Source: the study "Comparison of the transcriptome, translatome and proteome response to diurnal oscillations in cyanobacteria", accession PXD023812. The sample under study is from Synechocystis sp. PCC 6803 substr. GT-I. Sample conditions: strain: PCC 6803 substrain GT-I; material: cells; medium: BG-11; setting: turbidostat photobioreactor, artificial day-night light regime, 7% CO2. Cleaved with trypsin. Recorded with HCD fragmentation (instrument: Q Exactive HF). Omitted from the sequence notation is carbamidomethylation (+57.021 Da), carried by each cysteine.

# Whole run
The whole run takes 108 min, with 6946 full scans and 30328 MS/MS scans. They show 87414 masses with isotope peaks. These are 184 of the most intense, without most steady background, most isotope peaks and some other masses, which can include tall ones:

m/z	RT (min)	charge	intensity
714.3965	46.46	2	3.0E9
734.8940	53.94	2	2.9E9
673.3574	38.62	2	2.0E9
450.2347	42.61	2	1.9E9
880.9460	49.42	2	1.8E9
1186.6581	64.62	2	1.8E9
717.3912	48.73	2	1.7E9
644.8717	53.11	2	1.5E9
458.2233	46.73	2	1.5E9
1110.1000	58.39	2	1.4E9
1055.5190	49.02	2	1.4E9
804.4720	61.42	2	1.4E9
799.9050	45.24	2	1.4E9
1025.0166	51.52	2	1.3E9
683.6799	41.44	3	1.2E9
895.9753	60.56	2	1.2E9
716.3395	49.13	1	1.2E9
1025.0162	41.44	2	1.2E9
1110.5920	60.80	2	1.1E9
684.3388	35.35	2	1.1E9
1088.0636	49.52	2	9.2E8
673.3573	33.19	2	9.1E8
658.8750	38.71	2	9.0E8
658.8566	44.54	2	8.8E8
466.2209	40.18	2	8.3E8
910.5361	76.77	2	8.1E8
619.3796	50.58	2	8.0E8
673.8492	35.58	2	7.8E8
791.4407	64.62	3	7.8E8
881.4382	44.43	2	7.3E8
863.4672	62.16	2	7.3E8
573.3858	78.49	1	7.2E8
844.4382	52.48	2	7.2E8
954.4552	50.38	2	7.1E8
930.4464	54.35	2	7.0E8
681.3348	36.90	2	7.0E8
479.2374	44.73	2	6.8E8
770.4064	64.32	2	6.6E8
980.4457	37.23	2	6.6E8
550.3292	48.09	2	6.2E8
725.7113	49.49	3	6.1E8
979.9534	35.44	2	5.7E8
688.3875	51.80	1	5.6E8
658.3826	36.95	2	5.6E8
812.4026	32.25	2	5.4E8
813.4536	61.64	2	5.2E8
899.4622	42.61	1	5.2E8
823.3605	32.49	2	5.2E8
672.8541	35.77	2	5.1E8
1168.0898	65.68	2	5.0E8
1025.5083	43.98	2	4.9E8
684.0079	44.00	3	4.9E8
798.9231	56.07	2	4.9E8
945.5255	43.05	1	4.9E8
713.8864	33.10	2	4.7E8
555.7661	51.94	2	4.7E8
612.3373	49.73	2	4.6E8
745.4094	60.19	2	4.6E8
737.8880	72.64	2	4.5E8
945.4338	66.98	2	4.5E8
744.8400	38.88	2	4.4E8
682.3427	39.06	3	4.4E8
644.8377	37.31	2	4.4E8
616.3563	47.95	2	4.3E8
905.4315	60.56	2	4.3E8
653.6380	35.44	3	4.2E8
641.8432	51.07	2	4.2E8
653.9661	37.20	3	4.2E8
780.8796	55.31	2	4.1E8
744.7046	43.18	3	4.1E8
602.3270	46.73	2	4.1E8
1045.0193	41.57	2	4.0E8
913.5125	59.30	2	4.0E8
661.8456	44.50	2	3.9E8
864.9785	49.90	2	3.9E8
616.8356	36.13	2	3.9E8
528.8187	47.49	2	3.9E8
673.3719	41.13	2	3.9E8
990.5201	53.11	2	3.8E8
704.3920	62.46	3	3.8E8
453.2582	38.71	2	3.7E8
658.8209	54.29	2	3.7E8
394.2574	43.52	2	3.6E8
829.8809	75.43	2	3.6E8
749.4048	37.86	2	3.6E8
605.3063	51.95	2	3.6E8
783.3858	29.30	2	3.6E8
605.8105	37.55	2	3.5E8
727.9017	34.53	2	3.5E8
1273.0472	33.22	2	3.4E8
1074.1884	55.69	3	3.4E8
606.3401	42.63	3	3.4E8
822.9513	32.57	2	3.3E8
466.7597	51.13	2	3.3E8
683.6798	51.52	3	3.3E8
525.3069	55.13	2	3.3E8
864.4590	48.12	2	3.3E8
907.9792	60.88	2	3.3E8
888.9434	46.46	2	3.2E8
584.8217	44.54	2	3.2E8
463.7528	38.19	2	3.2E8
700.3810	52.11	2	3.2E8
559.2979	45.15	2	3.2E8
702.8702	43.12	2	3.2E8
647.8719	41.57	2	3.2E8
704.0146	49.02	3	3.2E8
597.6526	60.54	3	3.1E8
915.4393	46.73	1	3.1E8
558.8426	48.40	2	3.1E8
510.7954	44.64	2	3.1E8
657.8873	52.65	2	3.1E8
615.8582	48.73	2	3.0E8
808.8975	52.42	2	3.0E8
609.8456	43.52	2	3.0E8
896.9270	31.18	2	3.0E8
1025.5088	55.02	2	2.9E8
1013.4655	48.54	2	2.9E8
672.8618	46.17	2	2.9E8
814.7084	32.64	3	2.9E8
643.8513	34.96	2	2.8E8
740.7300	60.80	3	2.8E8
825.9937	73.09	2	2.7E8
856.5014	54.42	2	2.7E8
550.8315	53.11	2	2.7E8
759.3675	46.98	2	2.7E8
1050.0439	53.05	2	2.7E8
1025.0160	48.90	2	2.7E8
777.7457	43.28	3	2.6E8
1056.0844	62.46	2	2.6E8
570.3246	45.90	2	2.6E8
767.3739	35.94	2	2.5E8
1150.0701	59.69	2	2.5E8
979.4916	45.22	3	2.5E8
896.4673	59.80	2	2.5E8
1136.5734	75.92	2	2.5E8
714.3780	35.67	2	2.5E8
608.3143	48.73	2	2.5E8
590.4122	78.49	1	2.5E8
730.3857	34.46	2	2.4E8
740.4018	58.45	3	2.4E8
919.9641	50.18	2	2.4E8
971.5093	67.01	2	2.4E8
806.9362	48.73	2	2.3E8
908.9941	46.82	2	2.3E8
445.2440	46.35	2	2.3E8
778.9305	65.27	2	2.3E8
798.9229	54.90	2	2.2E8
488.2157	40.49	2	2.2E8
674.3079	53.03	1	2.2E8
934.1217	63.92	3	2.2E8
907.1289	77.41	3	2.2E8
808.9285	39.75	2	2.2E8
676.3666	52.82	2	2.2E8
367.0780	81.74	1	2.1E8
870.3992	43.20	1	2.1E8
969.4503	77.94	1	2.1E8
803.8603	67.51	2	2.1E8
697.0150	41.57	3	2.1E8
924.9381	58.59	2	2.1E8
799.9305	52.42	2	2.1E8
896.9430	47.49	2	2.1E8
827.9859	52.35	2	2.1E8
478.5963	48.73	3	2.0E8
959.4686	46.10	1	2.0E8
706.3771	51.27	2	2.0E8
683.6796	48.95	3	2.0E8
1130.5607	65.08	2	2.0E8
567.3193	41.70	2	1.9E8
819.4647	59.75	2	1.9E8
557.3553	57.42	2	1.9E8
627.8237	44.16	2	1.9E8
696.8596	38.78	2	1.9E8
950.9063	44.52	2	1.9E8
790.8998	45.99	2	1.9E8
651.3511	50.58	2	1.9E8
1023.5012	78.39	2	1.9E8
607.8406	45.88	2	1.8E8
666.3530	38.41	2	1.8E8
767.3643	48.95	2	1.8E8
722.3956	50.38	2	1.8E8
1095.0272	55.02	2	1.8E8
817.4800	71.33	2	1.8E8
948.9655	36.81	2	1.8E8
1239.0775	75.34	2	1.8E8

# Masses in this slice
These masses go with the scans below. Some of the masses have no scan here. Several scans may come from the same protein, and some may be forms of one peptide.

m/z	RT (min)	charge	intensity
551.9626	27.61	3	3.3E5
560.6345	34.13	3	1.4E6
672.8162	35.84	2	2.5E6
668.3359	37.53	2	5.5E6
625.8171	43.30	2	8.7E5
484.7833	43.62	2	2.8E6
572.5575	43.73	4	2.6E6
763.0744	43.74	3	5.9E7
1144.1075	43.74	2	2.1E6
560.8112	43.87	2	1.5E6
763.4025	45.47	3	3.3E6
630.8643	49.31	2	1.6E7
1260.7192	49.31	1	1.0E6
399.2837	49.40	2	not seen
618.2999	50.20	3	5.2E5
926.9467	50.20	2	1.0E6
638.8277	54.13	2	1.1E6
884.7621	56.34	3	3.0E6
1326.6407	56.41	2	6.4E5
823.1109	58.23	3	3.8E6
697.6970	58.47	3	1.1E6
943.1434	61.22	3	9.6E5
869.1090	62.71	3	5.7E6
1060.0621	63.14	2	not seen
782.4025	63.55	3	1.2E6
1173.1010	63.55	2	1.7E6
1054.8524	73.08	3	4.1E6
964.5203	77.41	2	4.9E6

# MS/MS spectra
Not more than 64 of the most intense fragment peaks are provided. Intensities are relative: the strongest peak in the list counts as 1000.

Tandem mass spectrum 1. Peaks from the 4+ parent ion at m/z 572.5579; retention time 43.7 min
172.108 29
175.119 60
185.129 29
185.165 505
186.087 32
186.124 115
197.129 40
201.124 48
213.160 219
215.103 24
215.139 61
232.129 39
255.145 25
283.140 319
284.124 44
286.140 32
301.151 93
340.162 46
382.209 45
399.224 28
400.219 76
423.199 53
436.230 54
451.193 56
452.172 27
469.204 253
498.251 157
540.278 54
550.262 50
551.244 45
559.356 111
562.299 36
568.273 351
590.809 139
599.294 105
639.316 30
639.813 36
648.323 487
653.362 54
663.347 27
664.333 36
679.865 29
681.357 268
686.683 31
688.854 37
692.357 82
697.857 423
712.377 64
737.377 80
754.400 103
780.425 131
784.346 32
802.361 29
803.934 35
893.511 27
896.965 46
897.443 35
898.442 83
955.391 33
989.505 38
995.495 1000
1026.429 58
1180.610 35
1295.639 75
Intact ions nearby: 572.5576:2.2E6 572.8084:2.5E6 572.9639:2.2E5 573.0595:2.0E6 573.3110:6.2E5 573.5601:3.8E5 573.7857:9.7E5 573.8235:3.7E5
Annotated peaks: [(175.119, "y1"), (436.230, "y3"), (599.294, "y4"), (712.377, "y5"), (898.442, "y7"), (995.495, "y8"), (498.251, "y8++"), (562.299, "y9++"), (1180.610, "y10"), (590.809, "y10++"), (1295.639, "y11"), (648.323, "y11++"), (697.857, "y12++"), (754.400, "y13++"), (803.934, "y14++"), (896.965, "y16++"), (989.505, "y18++"), (692.357, "y19+++"), (213.160, "b2"), (681.357, "b7"), (780.425, "b8"), (893.511, "b9"), (639.316, "y11-H2O++"), (639.813, "y11-NH3++"), (688.854, "y12-H2O++"), (663.347, "b7-H2O"), (664.333, "b7-NH3"), (185.165, "a2"), (653.362, "a7"), (186.087, "int. GQ"), (186.124, "int. GK"), (197.129, "int. VP"), (215.103, "int. VN[Deamidated]"), (283.140, "int. PGQ"), (284.124, "int. PGE"), (286.140, "int. GEV"), (301.151, "int. N[Deamidated]GK"), (340.162, "int. PGQG"), (382.209, "int. VPGQ"), (399.224, "int. GEVI"), (400.219, "int. VN[Deamidated]GK"), (469.204, "int. PGQGE"), (568.273, "int. PGQGEV")]
Leading candidate: LVPGQGEVIVN[Deamidated]GKPGEIYFNR
Match confidence: 99%

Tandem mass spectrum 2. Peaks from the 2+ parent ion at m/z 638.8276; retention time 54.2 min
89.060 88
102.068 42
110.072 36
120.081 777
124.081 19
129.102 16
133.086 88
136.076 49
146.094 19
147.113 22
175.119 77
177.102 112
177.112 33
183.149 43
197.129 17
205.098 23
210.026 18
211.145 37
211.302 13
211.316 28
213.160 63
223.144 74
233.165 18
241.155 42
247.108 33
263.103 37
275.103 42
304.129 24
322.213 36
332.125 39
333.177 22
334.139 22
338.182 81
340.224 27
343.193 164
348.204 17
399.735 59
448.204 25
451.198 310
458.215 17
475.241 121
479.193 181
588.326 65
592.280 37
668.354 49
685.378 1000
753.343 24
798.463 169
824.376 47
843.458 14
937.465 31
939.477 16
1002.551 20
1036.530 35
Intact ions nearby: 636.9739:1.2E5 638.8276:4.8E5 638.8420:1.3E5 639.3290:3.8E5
Annotated peaks: [(175.119, "y1"), (338.182, "y2"), (475.241, "y3"), (588.326, "y4"), (685.378, "y5"), (343.193, "y5++"), (798.463, "y6"), (399.735, "y6++"), (1002.551, "y8"), (275.103, "b2"), (332.125, "b3"), (479.193, "b4"), (592.280, "b5"), (939.477, "b8"), (458.215, "y3-NH3"), (668.354, "y5-NH3"), (247.108, "a2"), (304.129, "a3"), (451.198, "a4"), (177.102, "int. GF-CO"), (183.149, "int. LP-CO"), (205.098, "int. GF"), (211.145, "int. LP"), (348.204, "int. PLH"), (110.072, "H immonium"), (120.081, "F immonium"), (136.076, "Y immonium")]
Leading candidate: [Gln->pyro-Glu]-QYGFLPLHYR
Match confidence: 99%

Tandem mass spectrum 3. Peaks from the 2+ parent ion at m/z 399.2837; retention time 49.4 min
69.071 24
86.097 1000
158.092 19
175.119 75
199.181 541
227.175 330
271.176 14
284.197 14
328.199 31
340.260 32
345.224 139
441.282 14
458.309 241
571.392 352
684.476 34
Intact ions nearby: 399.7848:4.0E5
Annotated peaks: [(175.119, "y1"), (345.224, "y3"), (458.309, "y4"), (571.392, "y5"), (684.476, "y6"), (227.175, "b2"), (340.260, "b3"), (158.092, "y1-NH3"), (271.176, "y2-NH3"), (328.199, "y3-NH3"), (441.282, "y4-NH3"), (199.181, "a2"), (284.197, "int. ILG"), (86.097, "L/I immonium")]
Leading candidate: ILILGLR
Match confidence: 95%
Alternative assignments: LLILGLR (confidence 5%)

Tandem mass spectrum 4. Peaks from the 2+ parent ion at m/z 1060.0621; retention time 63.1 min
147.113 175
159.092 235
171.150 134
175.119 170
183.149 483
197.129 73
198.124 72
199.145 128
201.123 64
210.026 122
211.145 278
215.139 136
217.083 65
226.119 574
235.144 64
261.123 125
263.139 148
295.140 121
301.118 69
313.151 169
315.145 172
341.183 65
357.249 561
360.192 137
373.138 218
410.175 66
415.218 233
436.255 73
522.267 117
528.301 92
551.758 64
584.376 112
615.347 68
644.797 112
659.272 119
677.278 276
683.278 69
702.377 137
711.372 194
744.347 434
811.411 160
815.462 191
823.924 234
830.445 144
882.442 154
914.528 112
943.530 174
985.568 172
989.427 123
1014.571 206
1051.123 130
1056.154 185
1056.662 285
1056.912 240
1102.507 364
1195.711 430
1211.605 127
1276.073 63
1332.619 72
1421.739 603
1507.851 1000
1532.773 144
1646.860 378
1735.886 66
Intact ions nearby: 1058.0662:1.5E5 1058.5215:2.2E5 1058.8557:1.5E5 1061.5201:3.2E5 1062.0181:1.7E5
Annotated peaks: [(147.113, "y1"), (882.442, "y7"), (1211.605, "y10"), (1421.739, "y12"), (711.372, "y12++"), (1646.860, "y14"), (823.924, "y14++"), (263.139, "b2"), (360.192, "b3"), (1532.773, "y13-NH3"), (235.144, "a2")]
Leading candidate: YVPIPQPLSLEYICLEGK
Match confidence: 90%

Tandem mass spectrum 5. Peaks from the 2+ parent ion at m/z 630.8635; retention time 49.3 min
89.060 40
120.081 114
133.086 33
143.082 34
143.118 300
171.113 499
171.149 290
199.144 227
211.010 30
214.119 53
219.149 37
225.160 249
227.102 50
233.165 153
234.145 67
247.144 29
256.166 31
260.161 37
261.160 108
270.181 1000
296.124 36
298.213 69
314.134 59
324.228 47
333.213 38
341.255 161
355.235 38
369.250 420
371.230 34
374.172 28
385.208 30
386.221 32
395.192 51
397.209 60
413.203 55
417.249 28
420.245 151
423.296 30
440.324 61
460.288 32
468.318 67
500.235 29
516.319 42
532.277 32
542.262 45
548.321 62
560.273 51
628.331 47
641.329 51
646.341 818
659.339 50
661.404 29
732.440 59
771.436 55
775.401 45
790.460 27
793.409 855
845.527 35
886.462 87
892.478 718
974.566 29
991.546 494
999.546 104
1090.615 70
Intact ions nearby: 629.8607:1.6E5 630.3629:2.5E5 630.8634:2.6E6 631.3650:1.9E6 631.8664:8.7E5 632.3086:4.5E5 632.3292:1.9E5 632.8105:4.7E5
Annotated peaks: [(234.145, "y2"), (333.213, "y3"), (420.245, "y4"), (646.341, "y6"), (793.409, "y7"), (397.209, "y7++"), (892.478, "y8"), (991.546, "y9"), (1090.615, "y10"), (171.113, "b2"), (270.181, "b3"), (369.250, "b4"), (468.318, "b5"), (628.331, "y6-H2O"), (775.401, "y7-H2O"), (143.118, "a2"), (341.255, "a4"), (440.324, "a5"), (171.149, "int. VV-CO"), (199.144, "int. VV"), (219.149, "int. VF-CO"), (227.102, "int. PE"), (247.144, "int. VF"), (296.124, "int. PES-H2O"), (298.213, "int. VVV"), (314.134, "int. PES"), (374.172, "int. FPE"), (413.203, "int. PESV"), (500.235, "int. PESVS"), (120.081, "F immonium")]
Leading candidate: GLVVVFPESVSK
Match confidence: 99%

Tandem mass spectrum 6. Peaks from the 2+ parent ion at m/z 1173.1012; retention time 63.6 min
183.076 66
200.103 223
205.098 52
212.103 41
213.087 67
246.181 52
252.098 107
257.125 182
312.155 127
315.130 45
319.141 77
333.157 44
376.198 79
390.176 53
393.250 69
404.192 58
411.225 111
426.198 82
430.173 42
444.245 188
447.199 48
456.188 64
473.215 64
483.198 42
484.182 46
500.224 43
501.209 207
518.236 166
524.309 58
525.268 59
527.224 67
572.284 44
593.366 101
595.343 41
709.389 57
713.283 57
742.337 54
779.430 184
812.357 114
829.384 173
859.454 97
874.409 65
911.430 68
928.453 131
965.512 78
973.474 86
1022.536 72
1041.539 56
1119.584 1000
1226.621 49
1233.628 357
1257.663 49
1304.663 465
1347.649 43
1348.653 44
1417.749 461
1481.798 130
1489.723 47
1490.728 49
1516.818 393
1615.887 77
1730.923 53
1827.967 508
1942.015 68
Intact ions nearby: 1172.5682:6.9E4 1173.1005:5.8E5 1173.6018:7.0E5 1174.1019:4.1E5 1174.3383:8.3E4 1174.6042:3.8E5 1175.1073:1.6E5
Annotated peaks: [(246.181, "y2"), (393.250, "y3"), (593.366, "y5"), (779.430, "y7"), (965.512, "y8"), (1022.536, "y9"), (1119.584, "y10"), (1233.628, "y11"), (1304.663, "y12"), (1417.749, "y13"), (1516.818, "y14"), (1615.887, "y15"), (1730.923, "y16"), (1827.967, "y17"), (1942.015, "y18"), (200.103, "b2"), (257.125, "b3"), (404.192, "b4"), (518.236, "b5"), (829.384, "b8"), (928.453, "b9"), (1041.539, "b10"), (1226.621, "b12"), (183.076, "b2-NH3"), (500.224, "b5-H2O"), (501.209, "b5-NH3"), (713.283, "b7-NH3"), (812.357, "b8-NH3"), (911.430, "b9-NH3"), (376.198, "a4"), (205.098, "int. GF"), (212.103, "int. NP"), (213.087, "int. PD"), (312.155, "int. PDV"), (319.141, "int. GFN"), (333.157, "int. QGF"), (411.225, "int. PDVV"), (426.198, "int. NPDV"), (430.173, "int. GWGE"), (447.199, "int. QGFN"), (524.309, "int. PDVVI"), (527.224, "int. PGWGE"), (595.343, "int. PDVVIA")]
Leading candidate: AQGFNPDVVIANPGWGESLFVK
Match confidence: 99%

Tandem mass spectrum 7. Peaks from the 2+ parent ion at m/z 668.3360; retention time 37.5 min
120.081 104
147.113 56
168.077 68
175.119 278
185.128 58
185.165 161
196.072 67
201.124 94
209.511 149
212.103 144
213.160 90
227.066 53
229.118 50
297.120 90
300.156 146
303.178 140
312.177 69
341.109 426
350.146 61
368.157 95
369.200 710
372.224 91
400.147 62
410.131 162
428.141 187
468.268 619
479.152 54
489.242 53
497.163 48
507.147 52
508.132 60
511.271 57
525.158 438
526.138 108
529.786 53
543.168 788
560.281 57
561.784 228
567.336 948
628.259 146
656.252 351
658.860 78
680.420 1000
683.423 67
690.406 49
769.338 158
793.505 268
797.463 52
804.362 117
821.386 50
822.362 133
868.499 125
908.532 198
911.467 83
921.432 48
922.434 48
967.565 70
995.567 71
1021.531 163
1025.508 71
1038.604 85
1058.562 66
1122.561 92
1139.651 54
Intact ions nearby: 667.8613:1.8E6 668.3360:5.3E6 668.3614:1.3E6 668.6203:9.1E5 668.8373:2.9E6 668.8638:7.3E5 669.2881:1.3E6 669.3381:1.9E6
Annotated peaks: [(175.119, "y1"), (312.177, "y2"), (369.200, "y3"), (468.268, "y4"), (567.336, "y5"), (680.420, "y6"), (793.505, "y7"), (908.532, "y8"), (995.567, "y9"), (227.066, "b2"), (341.109, "b3"), (428.141, "b4"), (543.168, "b5"), (656.252, "b6"), (769.338, "b7"), (410.131, "b4-H2O"), (525.158, "b5-H2O"), (526.138, "b5-NH3"), (400.147, "a4"), (628.259, "a6"), (185.165, "int. IV-CO"), (201.124, "int. DI-CO"), (213.160, "int. IV"), (229.118, "int. DI")]
Leading candidate: [Gln->pyro-Glu]-QDNSDIIVVGHR
Match confidence: 99%

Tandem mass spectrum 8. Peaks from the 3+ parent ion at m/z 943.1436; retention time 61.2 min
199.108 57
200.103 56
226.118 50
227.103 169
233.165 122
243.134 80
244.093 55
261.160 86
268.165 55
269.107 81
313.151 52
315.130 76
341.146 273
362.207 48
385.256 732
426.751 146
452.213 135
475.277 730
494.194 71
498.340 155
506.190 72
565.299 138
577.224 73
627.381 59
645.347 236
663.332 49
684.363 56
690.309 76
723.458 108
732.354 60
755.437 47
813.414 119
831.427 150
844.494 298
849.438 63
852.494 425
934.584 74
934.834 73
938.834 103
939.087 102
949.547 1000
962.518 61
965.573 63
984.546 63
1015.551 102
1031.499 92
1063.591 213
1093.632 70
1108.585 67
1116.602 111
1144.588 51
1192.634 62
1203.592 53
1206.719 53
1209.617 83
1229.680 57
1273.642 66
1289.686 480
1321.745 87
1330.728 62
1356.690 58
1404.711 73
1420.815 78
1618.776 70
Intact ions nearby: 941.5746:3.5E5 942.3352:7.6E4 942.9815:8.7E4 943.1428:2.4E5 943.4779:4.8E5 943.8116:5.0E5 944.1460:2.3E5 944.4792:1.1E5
Annotated peaks: [(385.256, "y3"), (498.340, "y4"), (627.381, "y5"), (755.437, "y6"), (852.494, "y7"), (426.751, "y7++"), (949.547, "y8"), (475.277, "y8++"), (1063.591, "y9"), (1192.634, "y10"), (1289.686, "y11"), (645.347, "y11++"), (1404.711, "y12"), (261.160, "b2"), (362.207, "b3"), (663.332, "b6"), (849.438, "b8"), (962.518, "b9"), (732.354, "b7-H2O"), (831.427, "b8-H2O"), (1015.551, "b10-H2O"), (1144.588, "b11-NH3"), (1618.776, "b15-NH3"), (233.165, "a2"), (199.108, "int. PE-CO"), (200.103, "int. AQ"), (226.118, "int. PQ"), (227.103, "int. PE"), (243.134, "int. EI"), (244.093, "int. QD"), (315.130, "int. AQD"), (341.146, "int. PEN"), (452.213, "int. PPQE"), (506.190, "int. QDFD"), (565.299, "int. PPQEI")]
Leading candidate: LFTATESVLAQDFDPENPPQEIPLR
Match confidence: 99%

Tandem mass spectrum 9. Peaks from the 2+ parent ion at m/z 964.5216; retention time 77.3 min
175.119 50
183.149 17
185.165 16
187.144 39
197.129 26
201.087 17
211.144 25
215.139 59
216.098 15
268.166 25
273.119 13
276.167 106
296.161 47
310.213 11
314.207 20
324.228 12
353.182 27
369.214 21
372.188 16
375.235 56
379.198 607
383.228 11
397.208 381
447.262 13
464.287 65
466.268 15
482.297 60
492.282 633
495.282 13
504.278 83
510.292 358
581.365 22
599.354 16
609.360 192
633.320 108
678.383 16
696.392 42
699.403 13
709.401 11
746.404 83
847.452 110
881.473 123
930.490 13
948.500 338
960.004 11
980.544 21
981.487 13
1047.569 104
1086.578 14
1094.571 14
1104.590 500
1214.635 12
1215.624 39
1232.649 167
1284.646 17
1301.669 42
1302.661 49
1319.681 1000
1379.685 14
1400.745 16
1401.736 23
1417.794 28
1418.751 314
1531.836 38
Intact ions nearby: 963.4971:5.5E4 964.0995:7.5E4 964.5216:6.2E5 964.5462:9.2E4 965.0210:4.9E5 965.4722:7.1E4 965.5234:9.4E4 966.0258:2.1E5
Annotated peaks: [(175.119, "y1"), (276.167, "y2"), (375.235, "y3"), (504.278, "y4"), (633.320, "y5"), (746.404, "y6"), (847.452, "y7"), (948.500, "y8"), (1047.569, "y9"), (1104.590, "y10"), (1232.649, "y11"), (1319.681, "y12"), (1418.751, "y13"), (1531.836, "y14"), (296.161, "b3"), (397.208, "b4"), (510.292, "b5"), (609.360, "b6"), (696.392, "b7"), (881.473, "b9"), (980.544, "b10"), (930.490, "y8-H2O"), (1086.578, "y10-H2O"), (1214.635, "y11-H2O"), (1215.624, "y11-NH3"), (1301.669, "y12-H2O"), (1302.661, "y12-NH3"), (1400.745, "y13-H2O"), (379.198, "b4-H2O"), (492.282, "b5-H2O"), (678.383, "b7-H2O"), (268.166, "a3"), (369.214, "a4"), (482.297, "a5"), (581.365, "a6"), (187.144, "int. IT-CO"), (197.129, "int. IT-H2O"), (215.139, "int. IT"), (216.098, "int. SQ"), (273.119, "int. SQG"), (314.207, "int. TLV"), (372.188, "int. VSQG")]
Leading candidate: [Gln->pyro-Glu]-QAITLVSQGVTTLEEVTR
Match confidence: 99%

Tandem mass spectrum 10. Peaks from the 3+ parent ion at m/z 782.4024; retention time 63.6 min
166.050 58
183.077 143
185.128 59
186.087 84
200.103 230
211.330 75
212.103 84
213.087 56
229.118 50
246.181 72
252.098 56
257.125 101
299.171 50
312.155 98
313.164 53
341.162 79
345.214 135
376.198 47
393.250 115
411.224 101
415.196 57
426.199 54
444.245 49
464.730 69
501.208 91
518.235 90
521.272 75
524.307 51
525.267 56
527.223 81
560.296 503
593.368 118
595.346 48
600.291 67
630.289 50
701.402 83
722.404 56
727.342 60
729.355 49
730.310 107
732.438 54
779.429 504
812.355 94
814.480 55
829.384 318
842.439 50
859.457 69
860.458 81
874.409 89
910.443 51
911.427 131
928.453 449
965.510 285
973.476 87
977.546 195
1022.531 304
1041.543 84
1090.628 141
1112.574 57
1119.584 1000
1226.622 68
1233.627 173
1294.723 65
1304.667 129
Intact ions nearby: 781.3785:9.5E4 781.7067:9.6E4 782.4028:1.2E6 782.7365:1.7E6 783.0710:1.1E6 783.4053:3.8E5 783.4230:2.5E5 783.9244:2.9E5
The same neutral mass as scan 6, at another charge and at about the same time. Recurring here: that scan's y3, y5, y7, y8, y9, y10, y11 and y12.
Annotated peaks: [(246.181, "y2"), (393.250, "y3"), (593.368, "y5"), (722.404, "y6"), (779.429, "y7"), (965.510, "y8"), (1022.531, "y9"), (1119.584, "y10"), (560.296, "y10++"), (1233.627, "y11"), (1304.667, "y12"), (200.103, "b2"), (257.125, "b3"), (518.235, "b5"), (730.310, "b7"), (829.384, "b8"), (928.453, "b9"), (1041.543, "b10"), (1112.574, "b11"), (1226.622, "b12"), (183.077, "b2-NH3"), (501.208, "b5-NH3"), (812.355, "b8-NH3"), (910.443, "b9-H2O"), (911.427, "b9-NH3"), (185.128, "int. IA"), (186.087, "int. QG"), (212.103, "int. NP"), (213.087, "int. PD"), (299.171, "int. IAN"), (312.155, "int. PDV"), (341.162, "int. PGW"), (411.224, "int. PDVV"), (426.199, "int. NPDV"), (524.307, "int. PDVVI"), (527.223, "int. PGWGE"), (595.346, "int. PDVVIA")]
Leading candidate: AQGFNPDVVIANPGWGESLFVK
Match confidence: 99%

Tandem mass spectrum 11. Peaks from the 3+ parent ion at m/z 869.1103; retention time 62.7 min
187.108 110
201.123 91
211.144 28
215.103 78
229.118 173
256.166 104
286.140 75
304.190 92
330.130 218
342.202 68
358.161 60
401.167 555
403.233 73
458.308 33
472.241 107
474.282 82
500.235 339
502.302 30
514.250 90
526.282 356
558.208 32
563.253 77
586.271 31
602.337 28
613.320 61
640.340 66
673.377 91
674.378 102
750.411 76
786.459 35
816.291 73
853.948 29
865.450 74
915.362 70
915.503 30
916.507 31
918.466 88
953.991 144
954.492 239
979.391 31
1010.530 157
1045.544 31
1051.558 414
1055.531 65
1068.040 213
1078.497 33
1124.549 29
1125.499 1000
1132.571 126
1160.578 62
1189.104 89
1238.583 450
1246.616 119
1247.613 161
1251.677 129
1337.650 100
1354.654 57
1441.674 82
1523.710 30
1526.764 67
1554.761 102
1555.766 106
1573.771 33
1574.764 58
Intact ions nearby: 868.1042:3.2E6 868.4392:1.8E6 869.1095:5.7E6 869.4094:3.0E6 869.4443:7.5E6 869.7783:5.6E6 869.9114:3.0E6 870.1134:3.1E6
Annotated peaks: [(458.308, "y4"), (750.411, "y6"), (954.492, "y8"), (1051.558, "y9"), (526.282, "y9++"), (1251.677, "y11"), (853.948, "y15++"), (918.466, "y16++"), (953.991, "y17++"), (1010.530, "y18++"), (1068.040, "y19++"), (1132.571, "y20++"), (1189.104, "y21++"), (1246.616, "y22++"), (229.118, "b2"), (342.202, "b3"), (586.271, "b5"), (1055.531, "b9"), (1354.654, "b12"), (1441.674, "b13"), (1554.761, "b14"), (201.123, "a2"), (1526.764, "a14"), (358.161, "int. DLE"), (500.235, "int. PSN[Deamidated]SI"), (1555.766, "b14 iso1")]
Leading candidate: LDLEDLAERPSN[Deamidated]SIPGFYEGLIR
Match confidence: 98%

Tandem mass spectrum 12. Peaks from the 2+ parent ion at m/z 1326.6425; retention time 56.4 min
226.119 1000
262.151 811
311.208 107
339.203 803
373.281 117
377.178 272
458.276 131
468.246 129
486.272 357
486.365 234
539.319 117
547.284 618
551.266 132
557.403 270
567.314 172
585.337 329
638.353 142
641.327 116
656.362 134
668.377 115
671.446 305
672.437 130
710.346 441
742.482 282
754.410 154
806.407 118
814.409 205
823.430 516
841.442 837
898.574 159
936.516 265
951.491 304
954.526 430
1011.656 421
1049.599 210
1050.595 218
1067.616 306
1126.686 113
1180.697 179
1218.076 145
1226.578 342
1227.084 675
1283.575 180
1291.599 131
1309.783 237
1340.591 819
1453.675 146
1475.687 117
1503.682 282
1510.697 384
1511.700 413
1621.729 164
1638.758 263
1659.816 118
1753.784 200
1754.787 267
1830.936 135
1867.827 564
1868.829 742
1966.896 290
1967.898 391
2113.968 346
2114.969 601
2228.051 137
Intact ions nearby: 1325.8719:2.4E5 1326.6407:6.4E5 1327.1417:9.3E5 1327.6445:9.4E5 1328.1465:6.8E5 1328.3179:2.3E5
Annotated peaks: [(262.151, "y2"), (377.178, "y3"), (547.284, "y5"), (710.346, "y6"), (823.430, "y7"), (951.491, "y8"), (1283.575, "y11"), (1340.591, "y12"), (1453.675, "y13"), (1510.697, "y14"), (1638.758, "y15"), (1753.784, "y16"), (1867.827, "y17"), (1966.896, "y18"), (2113.968, "y19"), (1226.578, "y22++"), (539.319, "b5"), (806.407, "y7-NH3"), (1621.729, "y15-NH3"), (1218.076, "y22-NH3++"), (668.377, "b6-H2O"), (339.203, "int. PQI"), (486.272, "int. PQIF"), (585.337, "int. PQIFV"), (1227.084, "y22++ iso1"), (1511.700, "y14 iso1"), (1754.787, "y16 iso1"), (1868.829, "y17 iso1"), (1967.898, "y18 iso1"), (2114.969, "y19 iso1")]
Leading candidate: TVPQIFVNDQGIGGCDQLYGLDSR
Match confidence: 99%

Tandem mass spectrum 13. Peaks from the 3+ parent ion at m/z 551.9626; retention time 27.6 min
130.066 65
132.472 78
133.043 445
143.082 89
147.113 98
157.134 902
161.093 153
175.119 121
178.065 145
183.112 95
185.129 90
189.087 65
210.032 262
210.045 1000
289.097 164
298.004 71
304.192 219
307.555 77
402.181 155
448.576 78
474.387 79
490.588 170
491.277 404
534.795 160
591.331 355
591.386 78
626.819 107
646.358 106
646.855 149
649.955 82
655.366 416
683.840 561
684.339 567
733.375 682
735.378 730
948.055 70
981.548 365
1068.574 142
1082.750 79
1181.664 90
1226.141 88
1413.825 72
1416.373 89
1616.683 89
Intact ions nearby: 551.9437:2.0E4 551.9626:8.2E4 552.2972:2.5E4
Annotated peaks: [(147.113, "y1"), (981.548, "y8"), (491.277, "y8++"), (1068.574, "y9"), (534.795, "y9++"), (1181.664, "y10"), (591.331, "y10++"), (655.366, "y11++"), (735.378, "y12++"), (490.588, "y12+++"), (185.129, "b2"), (646.358, "y11-H2O++"), (646.855, "y11-NH3++"), (157.134, "a2"), (402.181, "int. LCQ"), (133.043, "C(cam) immonium")]
Leading candidate: ALCQLSPENRQPLK
Match confidence: 90%

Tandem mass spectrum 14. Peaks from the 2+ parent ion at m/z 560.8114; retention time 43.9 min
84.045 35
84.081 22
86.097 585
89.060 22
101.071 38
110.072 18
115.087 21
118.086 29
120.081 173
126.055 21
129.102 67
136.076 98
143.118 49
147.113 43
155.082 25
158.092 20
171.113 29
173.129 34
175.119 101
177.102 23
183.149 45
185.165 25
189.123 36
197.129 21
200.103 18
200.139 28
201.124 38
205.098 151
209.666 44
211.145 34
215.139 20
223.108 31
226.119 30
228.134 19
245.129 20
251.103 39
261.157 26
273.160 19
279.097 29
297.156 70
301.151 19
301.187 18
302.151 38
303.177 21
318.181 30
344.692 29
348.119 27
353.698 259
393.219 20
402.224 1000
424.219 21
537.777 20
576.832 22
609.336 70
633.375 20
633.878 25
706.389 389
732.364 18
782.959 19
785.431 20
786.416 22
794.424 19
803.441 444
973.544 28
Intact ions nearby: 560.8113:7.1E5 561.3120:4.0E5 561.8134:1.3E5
Annotated peaks: [(175.119, "y1"), (609.336, "y5"), (706.389, "y6"), (353.698, "y6++"), (803.441, "y7"), (402.224, "y7++"), (973.544, "y9"), (205.098, "b2"), (318.181, "b3"), (158.092, "y1-NH3"), (344.692, "y6-H2O++"), (785.431, "y7-H2O"), (786.416, "y7-NH3"), (393.219, "y7-H2O++"), (177.102, "a2"), (143.118, "int. GL-CO"), (155.082, "int. PG"), (171.113, "int. GL"), (183.149, "int. LP-CO"), (197.129, "int. TI-H2O"), (211.145, "int. LP"), (215.139, "int. TI"), (86.097, "L/I immonium"), (120.081, "F immonium"), (136.076, "Y immonium")]
Leading candidate: FGLPPGTIYR
Match confidence: 99%

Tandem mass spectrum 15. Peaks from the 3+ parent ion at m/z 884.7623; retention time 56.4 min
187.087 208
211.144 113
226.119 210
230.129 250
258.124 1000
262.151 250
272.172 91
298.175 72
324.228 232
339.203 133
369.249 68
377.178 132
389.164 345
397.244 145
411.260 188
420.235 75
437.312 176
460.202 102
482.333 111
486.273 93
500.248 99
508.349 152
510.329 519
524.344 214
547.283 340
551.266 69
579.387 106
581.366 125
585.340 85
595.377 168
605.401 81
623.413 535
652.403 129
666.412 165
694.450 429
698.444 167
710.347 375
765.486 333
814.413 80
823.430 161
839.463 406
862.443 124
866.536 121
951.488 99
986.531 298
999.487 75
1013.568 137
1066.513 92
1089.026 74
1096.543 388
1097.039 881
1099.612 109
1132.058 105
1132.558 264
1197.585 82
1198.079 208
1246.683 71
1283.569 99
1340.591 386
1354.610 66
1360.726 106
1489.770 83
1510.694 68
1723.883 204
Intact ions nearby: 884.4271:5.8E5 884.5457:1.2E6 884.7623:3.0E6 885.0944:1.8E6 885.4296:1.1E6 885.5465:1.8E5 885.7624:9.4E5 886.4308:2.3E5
The same neutral mass as scan 12, in a different charge state and at about the same time. The peaks in common include scan 12's y3, y5, y6, y7, y8, y11, y12 and y14.
Annotated peaks: [(262.151, "y2"), (377.178, "y3"), (547.283, "y5"), (710.347, "y6"), (823.430, "y7"), (951.488, "y8"), (1066.513, "y9"), (1283.569, "y11"), (1340.591, "y12"), (1510.694, "y14"), (298.175, "b3")]
Leading candidate: TVPQIFVNDQGIGGCDQLYGLDSR
Match confidence: 90%
Likely also present: AWMAPQDQPHENFIFPEEVLPR, charge 3, m/z 884.43; its peaks: b2 258.124, y2 272.172, b3 389.164, b4 460.202, y7 839.463, y8 986.531, y9 1099.612, y10 1246.683, y11 1360.726, y12 1489.770, y14 1723.883

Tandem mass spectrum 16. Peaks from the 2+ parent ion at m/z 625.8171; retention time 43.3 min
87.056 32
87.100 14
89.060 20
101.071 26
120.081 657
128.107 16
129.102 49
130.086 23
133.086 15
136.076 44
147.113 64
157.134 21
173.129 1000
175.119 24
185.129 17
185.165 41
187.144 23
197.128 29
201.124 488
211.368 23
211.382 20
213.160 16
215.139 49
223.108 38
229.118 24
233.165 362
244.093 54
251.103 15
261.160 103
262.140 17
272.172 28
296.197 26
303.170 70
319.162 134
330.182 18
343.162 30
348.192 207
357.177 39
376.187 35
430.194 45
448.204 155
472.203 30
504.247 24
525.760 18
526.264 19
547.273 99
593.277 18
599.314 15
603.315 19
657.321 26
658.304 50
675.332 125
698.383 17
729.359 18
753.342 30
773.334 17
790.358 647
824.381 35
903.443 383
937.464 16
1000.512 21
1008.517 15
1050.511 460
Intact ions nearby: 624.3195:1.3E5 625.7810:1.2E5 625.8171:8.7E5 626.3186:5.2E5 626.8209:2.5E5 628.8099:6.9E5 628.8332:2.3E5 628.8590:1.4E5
Annotated peaks: [(147.113, "y1"), (262.140, "y2"), (319.162, "y3"), (448.204, "y4"), (547.273, "y5"), (675.332, "y6"), (790.358, "y7"), (903.443, "y8"), (1050.511, "y9"), (525.760, "y9++"), (201.124, "b2"), (348.192, "b3"), (129.102, "y1-H2O"), (130.086, "y1-NH3"), (430.194, "y4-H2O"), (657.321, "y6-H2O"), (658.304, "y6-NH3"), (773.334, "y7-NH3"), (330.182, "b3-H2O"), (173.129, "a2"), (229.118, "int. ID"), (233.165, "int. LF-CO"), (244.093, "int. DQ"), (261.160, "int. LF"), (343.162, "int. DQV"), (357.177, "int. IDQ"), (376.187, "int. FID"), (472.203, "int. DQVE"), (504.247, "int. FIDQ"), (101.071, "Q immonium"), (120.081, "F immonium"), (526.264, "y9++ iso1")]
Leading candidate: SLFIDQVEGDK
Match confidence: 99%

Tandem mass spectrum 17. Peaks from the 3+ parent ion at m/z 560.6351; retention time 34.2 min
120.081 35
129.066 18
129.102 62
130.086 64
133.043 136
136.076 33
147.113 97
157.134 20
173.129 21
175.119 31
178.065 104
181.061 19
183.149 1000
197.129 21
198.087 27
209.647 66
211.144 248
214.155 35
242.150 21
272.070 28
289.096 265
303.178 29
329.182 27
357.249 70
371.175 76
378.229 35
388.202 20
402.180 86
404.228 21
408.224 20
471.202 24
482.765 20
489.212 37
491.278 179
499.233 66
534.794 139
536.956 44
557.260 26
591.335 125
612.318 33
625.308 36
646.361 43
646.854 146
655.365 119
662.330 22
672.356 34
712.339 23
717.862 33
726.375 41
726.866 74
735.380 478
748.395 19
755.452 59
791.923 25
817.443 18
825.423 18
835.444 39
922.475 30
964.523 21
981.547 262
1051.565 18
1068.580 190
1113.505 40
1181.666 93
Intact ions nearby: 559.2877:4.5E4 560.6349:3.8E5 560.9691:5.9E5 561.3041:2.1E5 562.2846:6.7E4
Relative to scan 13, the neutral mass is about 26.02 Da heavier. Recurring here: that scan's y8, y8++, y9, y9++, y10, y10++, y11++ and y12++. Shifted by that mass: scan 13's b2 to 211.144.
Annotated peaks: [(147.113, "y1"), (357.249, "y3"), (755.452, "y6"), (378.229, "y6++"), (981.547, "y8"), (491.278, "y8++"), (1068.580, "y9"), (534.794, "y9++"), (1181.666, "y10"), (591.335, "y10++"), (655.365, "y11++"), (735.380, "y12++"), (791.923, "y13++"), (211.144, "b2"), (371.175, "b3"), (499.233, "b4"), (612.318, "b5"), (662.330, "b11++"), (129.102, "y1-H2O"), (130.086, "y1-NH3"), (964.523, "y8-NH3"), (482.765, "y8-NH3++"), (646.361, "y11-H2O++"), (646.854, "y11-NH3++"), (726.375, "y12-H2O++"), (726.866, "y12-NH3++"), (183.149, "a2"), (214.155, "int. QL-CO"), (242.150, "int. QL"), (289.096, "int. CQ"), (329.182, "int. QLS"), (402.180, "int. LCQ"), (489.212, "int. CQLS"), (625.308, "int. PENRQ"), (133.043, "C(cam) immonium")]
Leading candidate: [Delta:H(2)C(2)]-ALCQLSPENRQPLK
Match confidence: 85%

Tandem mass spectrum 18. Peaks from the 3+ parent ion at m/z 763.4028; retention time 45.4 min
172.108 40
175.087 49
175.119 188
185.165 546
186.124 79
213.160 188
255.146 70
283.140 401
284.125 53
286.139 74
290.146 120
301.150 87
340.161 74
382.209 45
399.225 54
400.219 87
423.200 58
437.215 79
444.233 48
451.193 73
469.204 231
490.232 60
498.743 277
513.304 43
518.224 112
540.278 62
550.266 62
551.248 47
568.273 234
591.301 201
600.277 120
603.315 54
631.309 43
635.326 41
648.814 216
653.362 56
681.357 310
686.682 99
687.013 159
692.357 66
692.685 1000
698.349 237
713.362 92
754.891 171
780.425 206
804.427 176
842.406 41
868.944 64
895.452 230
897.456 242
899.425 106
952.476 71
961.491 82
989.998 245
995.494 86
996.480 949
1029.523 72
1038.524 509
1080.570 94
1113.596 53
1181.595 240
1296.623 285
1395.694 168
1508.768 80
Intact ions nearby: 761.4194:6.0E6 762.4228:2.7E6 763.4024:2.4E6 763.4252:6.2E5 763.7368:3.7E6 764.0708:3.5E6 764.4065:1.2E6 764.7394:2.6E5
Compared with scan 1, the neutral mass is about 0.98 Da heavier. The peaks in common include that scan's b2, b7, b8 and y1. Moved by the same mass: that scan's y3 to 437.215, y4 to 600.277, y5 to 713.362, y7 to 899.425, y8 to 996.480.
Annotated peaks: [(175.119, "y1"), (290.146, "y2"), (437.215, "y3"), (600.277, "y4"), (713.362, "y5"), (842.406, "y6"), (899.425, "y7"), (996.480, "y8"), (498.743, "y8++"), (1181.595, "y10"), (591.301, "y10++"), (1296.623, "y11"), (648.814, "y11++"), (1395.694, "y12"), (698.349, "y12++"), (1508.768, "y13"), (754.891, "y13++"), (804.427, "y14++"), (868.944, "y15++"), (897.456, "y16++"), (961.491, "y17++"), (989.998, "y18++"), (1038.524, "y19++"), (692.685, "y19+++"), (213.160, "b2"), (681.357, "b7"), (780.425, "b8"), (490.232, "y8-NH3++"), (952.476, "y17-H2O++"), (1029.523, "y19-H2O++"), (185.165, "a2"), (653.362, "a7"), (186.124, "int. GK"), (283.140, "int. PGQ"), (284.125, "int. PGE"), (286.139, "int. GEV"), (301.150, "int. N[Deamidated]GK"), (340.161, "int. PGQG"), (382.209, "int. VPGQ"), (399.225, "int. GEVI"), (400.219, "int. VN[Deamidated]GK"), (469.204, "int. PGQGE"), (568.273, "int. PGQGEV")]
Leading candidate: LVPGQGEVIVN[Deamidated]GKPGEIYFN[Deamidated]R
Match confidence: 99%

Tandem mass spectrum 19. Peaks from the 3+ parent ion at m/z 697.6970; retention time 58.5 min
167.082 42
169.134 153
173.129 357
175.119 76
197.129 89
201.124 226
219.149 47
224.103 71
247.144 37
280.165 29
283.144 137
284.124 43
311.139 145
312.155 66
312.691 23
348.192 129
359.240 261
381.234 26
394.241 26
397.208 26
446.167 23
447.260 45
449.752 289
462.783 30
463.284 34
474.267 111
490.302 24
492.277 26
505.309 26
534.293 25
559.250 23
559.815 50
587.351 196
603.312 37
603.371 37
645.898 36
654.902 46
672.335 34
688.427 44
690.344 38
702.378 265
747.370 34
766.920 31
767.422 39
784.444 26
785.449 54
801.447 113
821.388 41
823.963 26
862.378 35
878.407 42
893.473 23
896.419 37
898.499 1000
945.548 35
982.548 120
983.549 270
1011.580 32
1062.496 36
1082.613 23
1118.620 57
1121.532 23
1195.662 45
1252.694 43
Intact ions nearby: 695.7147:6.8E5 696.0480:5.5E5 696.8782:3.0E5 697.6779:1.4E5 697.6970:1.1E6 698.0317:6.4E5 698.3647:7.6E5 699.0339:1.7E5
Annotated peaks: [(175.119, "y1"), (893.473, "y7"), (1118.620, "y9"), (559.815, "y9++"), (766.920, "y13++"), (446.167, "b4"), (559.250, "b5"), (767.422, "y13++ iso1")]
Leading candidate: [Gln->pyro-Glu]-QGYNLDSVLPKDEVVYLR
Match confidence: 90%
Likely also present: TVFVSSSMGPSIPVDINALR, charge 3, m/z 697.37; its peaks: b2 201.124, b3 348.192, y3 359.240, b4 447.260, b5 534.293, b9 896.419

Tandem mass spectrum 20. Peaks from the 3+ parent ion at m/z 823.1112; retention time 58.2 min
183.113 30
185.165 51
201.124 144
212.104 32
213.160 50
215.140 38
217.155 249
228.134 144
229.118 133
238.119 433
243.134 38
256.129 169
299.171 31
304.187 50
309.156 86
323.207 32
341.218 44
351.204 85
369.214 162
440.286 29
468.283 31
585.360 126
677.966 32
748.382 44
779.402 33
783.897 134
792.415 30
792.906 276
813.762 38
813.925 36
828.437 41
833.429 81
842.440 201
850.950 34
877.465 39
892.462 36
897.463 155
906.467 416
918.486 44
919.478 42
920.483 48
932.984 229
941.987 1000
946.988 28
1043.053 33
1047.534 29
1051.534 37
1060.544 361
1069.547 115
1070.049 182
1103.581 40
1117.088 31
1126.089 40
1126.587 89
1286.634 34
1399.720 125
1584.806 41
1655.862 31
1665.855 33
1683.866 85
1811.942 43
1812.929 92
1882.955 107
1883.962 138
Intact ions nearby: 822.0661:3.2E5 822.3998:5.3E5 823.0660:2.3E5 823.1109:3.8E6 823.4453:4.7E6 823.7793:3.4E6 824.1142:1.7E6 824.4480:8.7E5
Annotated peaks: [(217.155, "y2"), (585.360, "y6"), (229.118, "b2"), (1286.634, "b11"), (1399.720, "b12"), (1584.806, "b14"), (792.906, "b14++"), (1683.866, "b15"), (842.440, "b15++"), (1811.942, "b16"), (906.467, "b16++"), (1882.955, "b17"), (941.987, "b17++"), (1069.547, "b20++"), (1126.089, "b21++"), (783.897, "b14-H2O++"), (1665.855, "b15-H2O"), (833.429, "b15-H2O++"), (897.463, "b16-H2O++"), (932.984, "b17-H2O++"), (1060.544, "b20-H2O++"), (1117.088, "b21-H2O++"), (201.124, "a2"), (185.165, "int. VI-CO"), (213.160, "int. VI"), (215.140, "int. TL"), (228.134, "int. QV"), (238.119, "int. PGT-H2O"), (243.134, "int. IE"), (256.129, "int. PGT"), (299.171, "int. LGQ"), (369.214, "int. PGTL"), (468.283, "int. PGTLV"), (1070.049, "b20++ iso1"), (1126.587, "b21++ iso1"), (1883.962, "b17 iso1")]
Leading candidate: EVIEGEELHHLLGQVQAPGTLVV
Match confidence: 90%

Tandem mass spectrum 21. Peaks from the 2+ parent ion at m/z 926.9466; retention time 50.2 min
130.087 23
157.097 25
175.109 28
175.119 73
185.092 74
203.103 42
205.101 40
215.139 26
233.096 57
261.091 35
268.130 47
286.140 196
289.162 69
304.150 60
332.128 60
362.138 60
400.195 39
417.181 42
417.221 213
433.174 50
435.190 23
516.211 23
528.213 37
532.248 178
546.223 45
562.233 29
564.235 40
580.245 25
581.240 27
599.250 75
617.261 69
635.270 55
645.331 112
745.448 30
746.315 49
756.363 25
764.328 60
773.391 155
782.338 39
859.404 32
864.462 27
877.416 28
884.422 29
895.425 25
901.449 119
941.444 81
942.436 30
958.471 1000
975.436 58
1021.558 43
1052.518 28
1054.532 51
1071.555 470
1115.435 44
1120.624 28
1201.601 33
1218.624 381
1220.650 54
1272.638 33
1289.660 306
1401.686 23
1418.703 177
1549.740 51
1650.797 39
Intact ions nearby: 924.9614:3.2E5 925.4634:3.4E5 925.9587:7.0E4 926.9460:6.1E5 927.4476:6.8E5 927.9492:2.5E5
Annotated peaks: [(175.119, "y1"), (289.162, "y2"), (417.221, "y3"), (532.248, "y4"), (645.331, "y5"), (773.391, "y6"), (901.449, "y7"), (958.471, "y8"), (1071.555, "y9"), (1218.624, "y10"), (1289.660, "y11"), (1418.703, "y12"), (1549.740, "y13"), (1650.797, "y14"), (203.103, "b2"), (304.150, "b3"), (435.190, "b4"), (564.235, "b5"), (635.270, "b6"), (782.338, "b7"), (895.425, "b8"), (400.195, "y3-NH3"), (756.363, "y6-NH3"), (884.422, "y7-NH3"), (941.444, "y8-NH3"), (1054.532, "y9-NH3"), (1201.601, "y10-NH3"), (1272.638, "y11-NH3"), (1401.686, "y12-NH3"), (185.092, "b2-H2O"), (286.140, "b3-H2O"), (417.181, "b4-H2O"), (546.223, "b5-H2O"), (617.261, "b6-H2O"), (764.328, "b7-H2O"), (877.416, "b8-H2O"), (175.109, "a2"), (205.101, "int. TM-CO"), (233.096, "int. TM"), (261.091, "int. ME"), (332.128, "int. MEA"), (362.138, "int. TME"), (433.174, "int. TMEA")]
Leading candidate: TTTMEAFLGQQLDQNR
Match confidence: 99%

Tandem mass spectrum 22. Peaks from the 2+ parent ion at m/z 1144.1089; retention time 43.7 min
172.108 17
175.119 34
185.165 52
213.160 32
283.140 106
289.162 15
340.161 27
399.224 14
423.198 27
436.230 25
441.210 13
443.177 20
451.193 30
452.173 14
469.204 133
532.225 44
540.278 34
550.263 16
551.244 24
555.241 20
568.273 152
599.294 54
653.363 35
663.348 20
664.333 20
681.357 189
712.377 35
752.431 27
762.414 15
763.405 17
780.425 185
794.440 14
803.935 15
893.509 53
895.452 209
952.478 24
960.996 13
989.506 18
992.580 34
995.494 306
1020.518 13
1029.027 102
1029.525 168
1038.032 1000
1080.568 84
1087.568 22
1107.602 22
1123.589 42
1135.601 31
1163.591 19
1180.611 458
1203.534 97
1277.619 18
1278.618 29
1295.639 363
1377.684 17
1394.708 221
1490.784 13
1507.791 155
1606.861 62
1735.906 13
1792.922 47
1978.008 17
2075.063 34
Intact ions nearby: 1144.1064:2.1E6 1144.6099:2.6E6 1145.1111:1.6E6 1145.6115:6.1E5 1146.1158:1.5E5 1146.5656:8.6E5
Same neutral mass as scan 1, in a different charge state and at about the same time. The peaks in common include scan 1's y3, y4, y5, y8, y10, y11, y14++ and y18++.
Annotated peaks: [(175.119, "y1"), (289.162, "y2"), (436.230, "y3"), (599.294, "y4"), (712.377, "y5"), (995.494, "y8"), (1123.589, "y9"), (1180.611, "y10"), (1295.639, "y11"), (1394.708, "y12"), (1507.791, "y13"), (1606.861, "y14"), (803.935, "y14++"), (1735.906, "y15"), (1792.922, "y16"), (960.996, "y17++"), (1978.008, "y18"), (989.506, "y18++"), (2075.063, "y19"), (1038.032, "y19++"), (1087.568, "y20++"), (213.160, "b2"), (681.357, "b7"), (780.425, "b8"), (893.509, "b9"), (992.580, "b10"), (1107.602, "b11"), (1163.591, "y10-NH3"), (1277.619, "y11-H2O"), (1278.618, "y11-NH3"), (1377.684, "y12-NH3"), (952.478, "y17-NH3++"), (1029.027, "y19-H2O++"), (1029.525, "y19-NH3++"), (663.348, "b7-H2O"), (664.333, "b7-NH3"), (762.414, "b8-H2O"), (763.405, "b8-NH3"), (185.165, "a2"), (653.363, "a7"), (752.431, "a8"), (1135.601, "precursor-NH3++"), (283.140, "int. PGQ"), (340.161, "int. PGQG"), (399.224, "int. GEVI"), (469.204, "int. PGQGE"), (568.273, "int. PGQGEV")]
Leading candidate: LVPGQGEVIVN[Deamidated]GKPGEIYFNR
Match confidence: 99%

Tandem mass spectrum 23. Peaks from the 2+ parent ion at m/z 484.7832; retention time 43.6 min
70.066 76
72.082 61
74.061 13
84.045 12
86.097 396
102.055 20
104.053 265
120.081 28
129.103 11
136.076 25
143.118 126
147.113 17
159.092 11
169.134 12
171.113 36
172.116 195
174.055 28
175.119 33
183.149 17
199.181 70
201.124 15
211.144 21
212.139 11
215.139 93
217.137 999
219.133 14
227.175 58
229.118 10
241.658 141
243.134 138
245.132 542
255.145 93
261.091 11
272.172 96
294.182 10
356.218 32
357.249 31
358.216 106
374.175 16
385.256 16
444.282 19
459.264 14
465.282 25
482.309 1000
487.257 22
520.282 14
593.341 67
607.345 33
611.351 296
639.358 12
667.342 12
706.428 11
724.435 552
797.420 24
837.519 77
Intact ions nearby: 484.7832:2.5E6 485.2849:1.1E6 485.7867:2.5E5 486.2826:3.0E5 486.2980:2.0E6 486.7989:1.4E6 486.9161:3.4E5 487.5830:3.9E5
Annotated peaks: [(175.119, "y1"), (272.172, "y2"), (385.256, "y3"), (482.309, "y4"), (241.658, "y4++"), (611.351, "y5"), (724.435, "y6"), (837.519, "y7"), (245.132, "b2"), (358.216, "b3"), (487.257, "b4"), (255.145, "y2-NH3"), (465.282, "y4-NH3"), (593.341, "y5-H2O"), (706.428, "y6-H2O"), (217.137, "a2"), (459.264, "a4"), (183.149, "int. PL-CO"), (199.181, "int. LL-CO"), (211.144, "int. PL"), (215.139, "int. LE-CO"), (227.175, "int. LL"), (243.134, "int. LE"), (356.218, "int. LLE"), (70.066, "P immonium"), (84.045, "E-H2O immonium"), (86.097, "L/I immonium"), (102.055, "E immonium"), (104.053, "M immonium")]
Leading candidate: MLLEPLPR
Match confidence: 99%

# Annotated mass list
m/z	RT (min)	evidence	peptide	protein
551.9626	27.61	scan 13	ALCQLSPENRQPLK	rpsI
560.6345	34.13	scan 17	[Delta:H(2)C(2)]-ALCQLSPENRQPLK	rpsI
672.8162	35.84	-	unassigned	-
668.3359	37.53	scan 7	[Gln->pyro-Glu]-QDNSDIIVVGHR	slr1101
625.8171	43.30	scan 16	SLFIDQVEGDK	ftsH4
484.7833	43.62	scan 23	MLLEPLPR	gspE
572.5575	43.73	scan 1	LVPGQGEVIVN[Deamidated]GKPGEIYFNR	rpsI
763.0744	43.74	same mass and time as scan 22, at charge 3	LVPGQGEVIVN[Deamidated]GKPGEIYFNR	rpsI
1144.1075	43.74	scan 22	LVPGQGEVIVN[Deamidated]GKPGEIYFNR	rpsI
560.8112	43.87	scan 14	FGLPPGTIYR	gspE
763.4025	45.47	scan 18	LVPGQGEVIVN[Deamidated]GKPGEIYFN[Deamidated]R	rpsI
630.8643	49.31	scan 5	GLVVVFPESVSK	cphA
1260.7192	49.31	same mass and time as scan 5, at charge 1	GLVVVFPESVSK	cphA
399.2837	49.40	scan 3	ILILGLR	gspE
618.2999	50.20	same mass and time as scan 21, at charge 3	TTTMEAFLGQQLDQNR	gspE
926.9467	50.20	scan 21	TTTMEAFLGQQLDQNR	gspE
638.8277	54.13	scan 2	[Gln->pyro-Glu]-QYGFLPLHYR	gspE
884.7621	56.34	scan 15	TVPQIFVNDQGIGGCDQLYGLDSR	slr1562
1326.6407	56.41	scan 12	TVPQIFVNDQGIGGCDQLYGLDSR	slr1562
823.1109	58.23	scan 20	EVIEGEELHHLLGQVQAPGTLVV	ftsH4
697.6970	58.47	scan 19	[Gln->pyro-Glu]-QGYNLDSVLPKDEVVYLR	cphA
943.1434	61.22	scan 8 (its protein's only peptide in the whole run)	LFTATESVLAQDFDPENPPQEIPLR	Slr1087 protein (P72923) (rests on one peptide)
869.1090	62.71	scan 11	LDLEDLAERPSN[Deamidated]SIPGFYEGLIR	cphA
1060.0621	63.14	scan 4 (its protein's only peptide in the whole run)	YVPIPQPLSLEYICLEGK	cyaA (rests on one peptide)
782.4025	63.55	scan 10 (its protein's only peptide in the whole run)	AQGFNPDVVIANPGWGESLFVK	Sll1466 protein (P73434) (rests on one peptide)
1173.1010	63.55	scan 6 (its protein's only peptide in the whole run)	AQGFNPDVVIANPGWGESLFVK	Sll1466 protein (P73434) (rests on one peptide)
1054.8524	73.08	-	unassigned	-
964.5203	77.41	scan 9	[Gln->pyro-Glu]-QAITLVSQGVTTLEEVTR	gspE

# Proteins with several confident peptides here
- Scans 1, 13, 17, 18 and 22: 2 peptides of Small ribosomal subunit protein uS9 (rpsI, P73293). These scans cover residues 27-47 and 93-106 of its 137 residues.
- Scans 2, 3, 9, 14, 21 and 23: 6 peptides of General secretion pathway protein E (gspE, Q55799). These scans cover residues 110-119, 253-259, 286-293, 395-410, 537-546 and 617-634 of its 813 residues.
- Scans 5, 11 and 19: 3 peptides of Cyanophycin synthetase (cphA, P73833). These scans cover residues 27-49, 373-390 and 850-861 of its 873 residues.
- Scans 16 and 20: 2 peptides of ATP-dependent zinc metalloprotease FtsH 4 (ftsH4, P73437). These scans cover residues 45-55 and 606-628 of its 628 residues.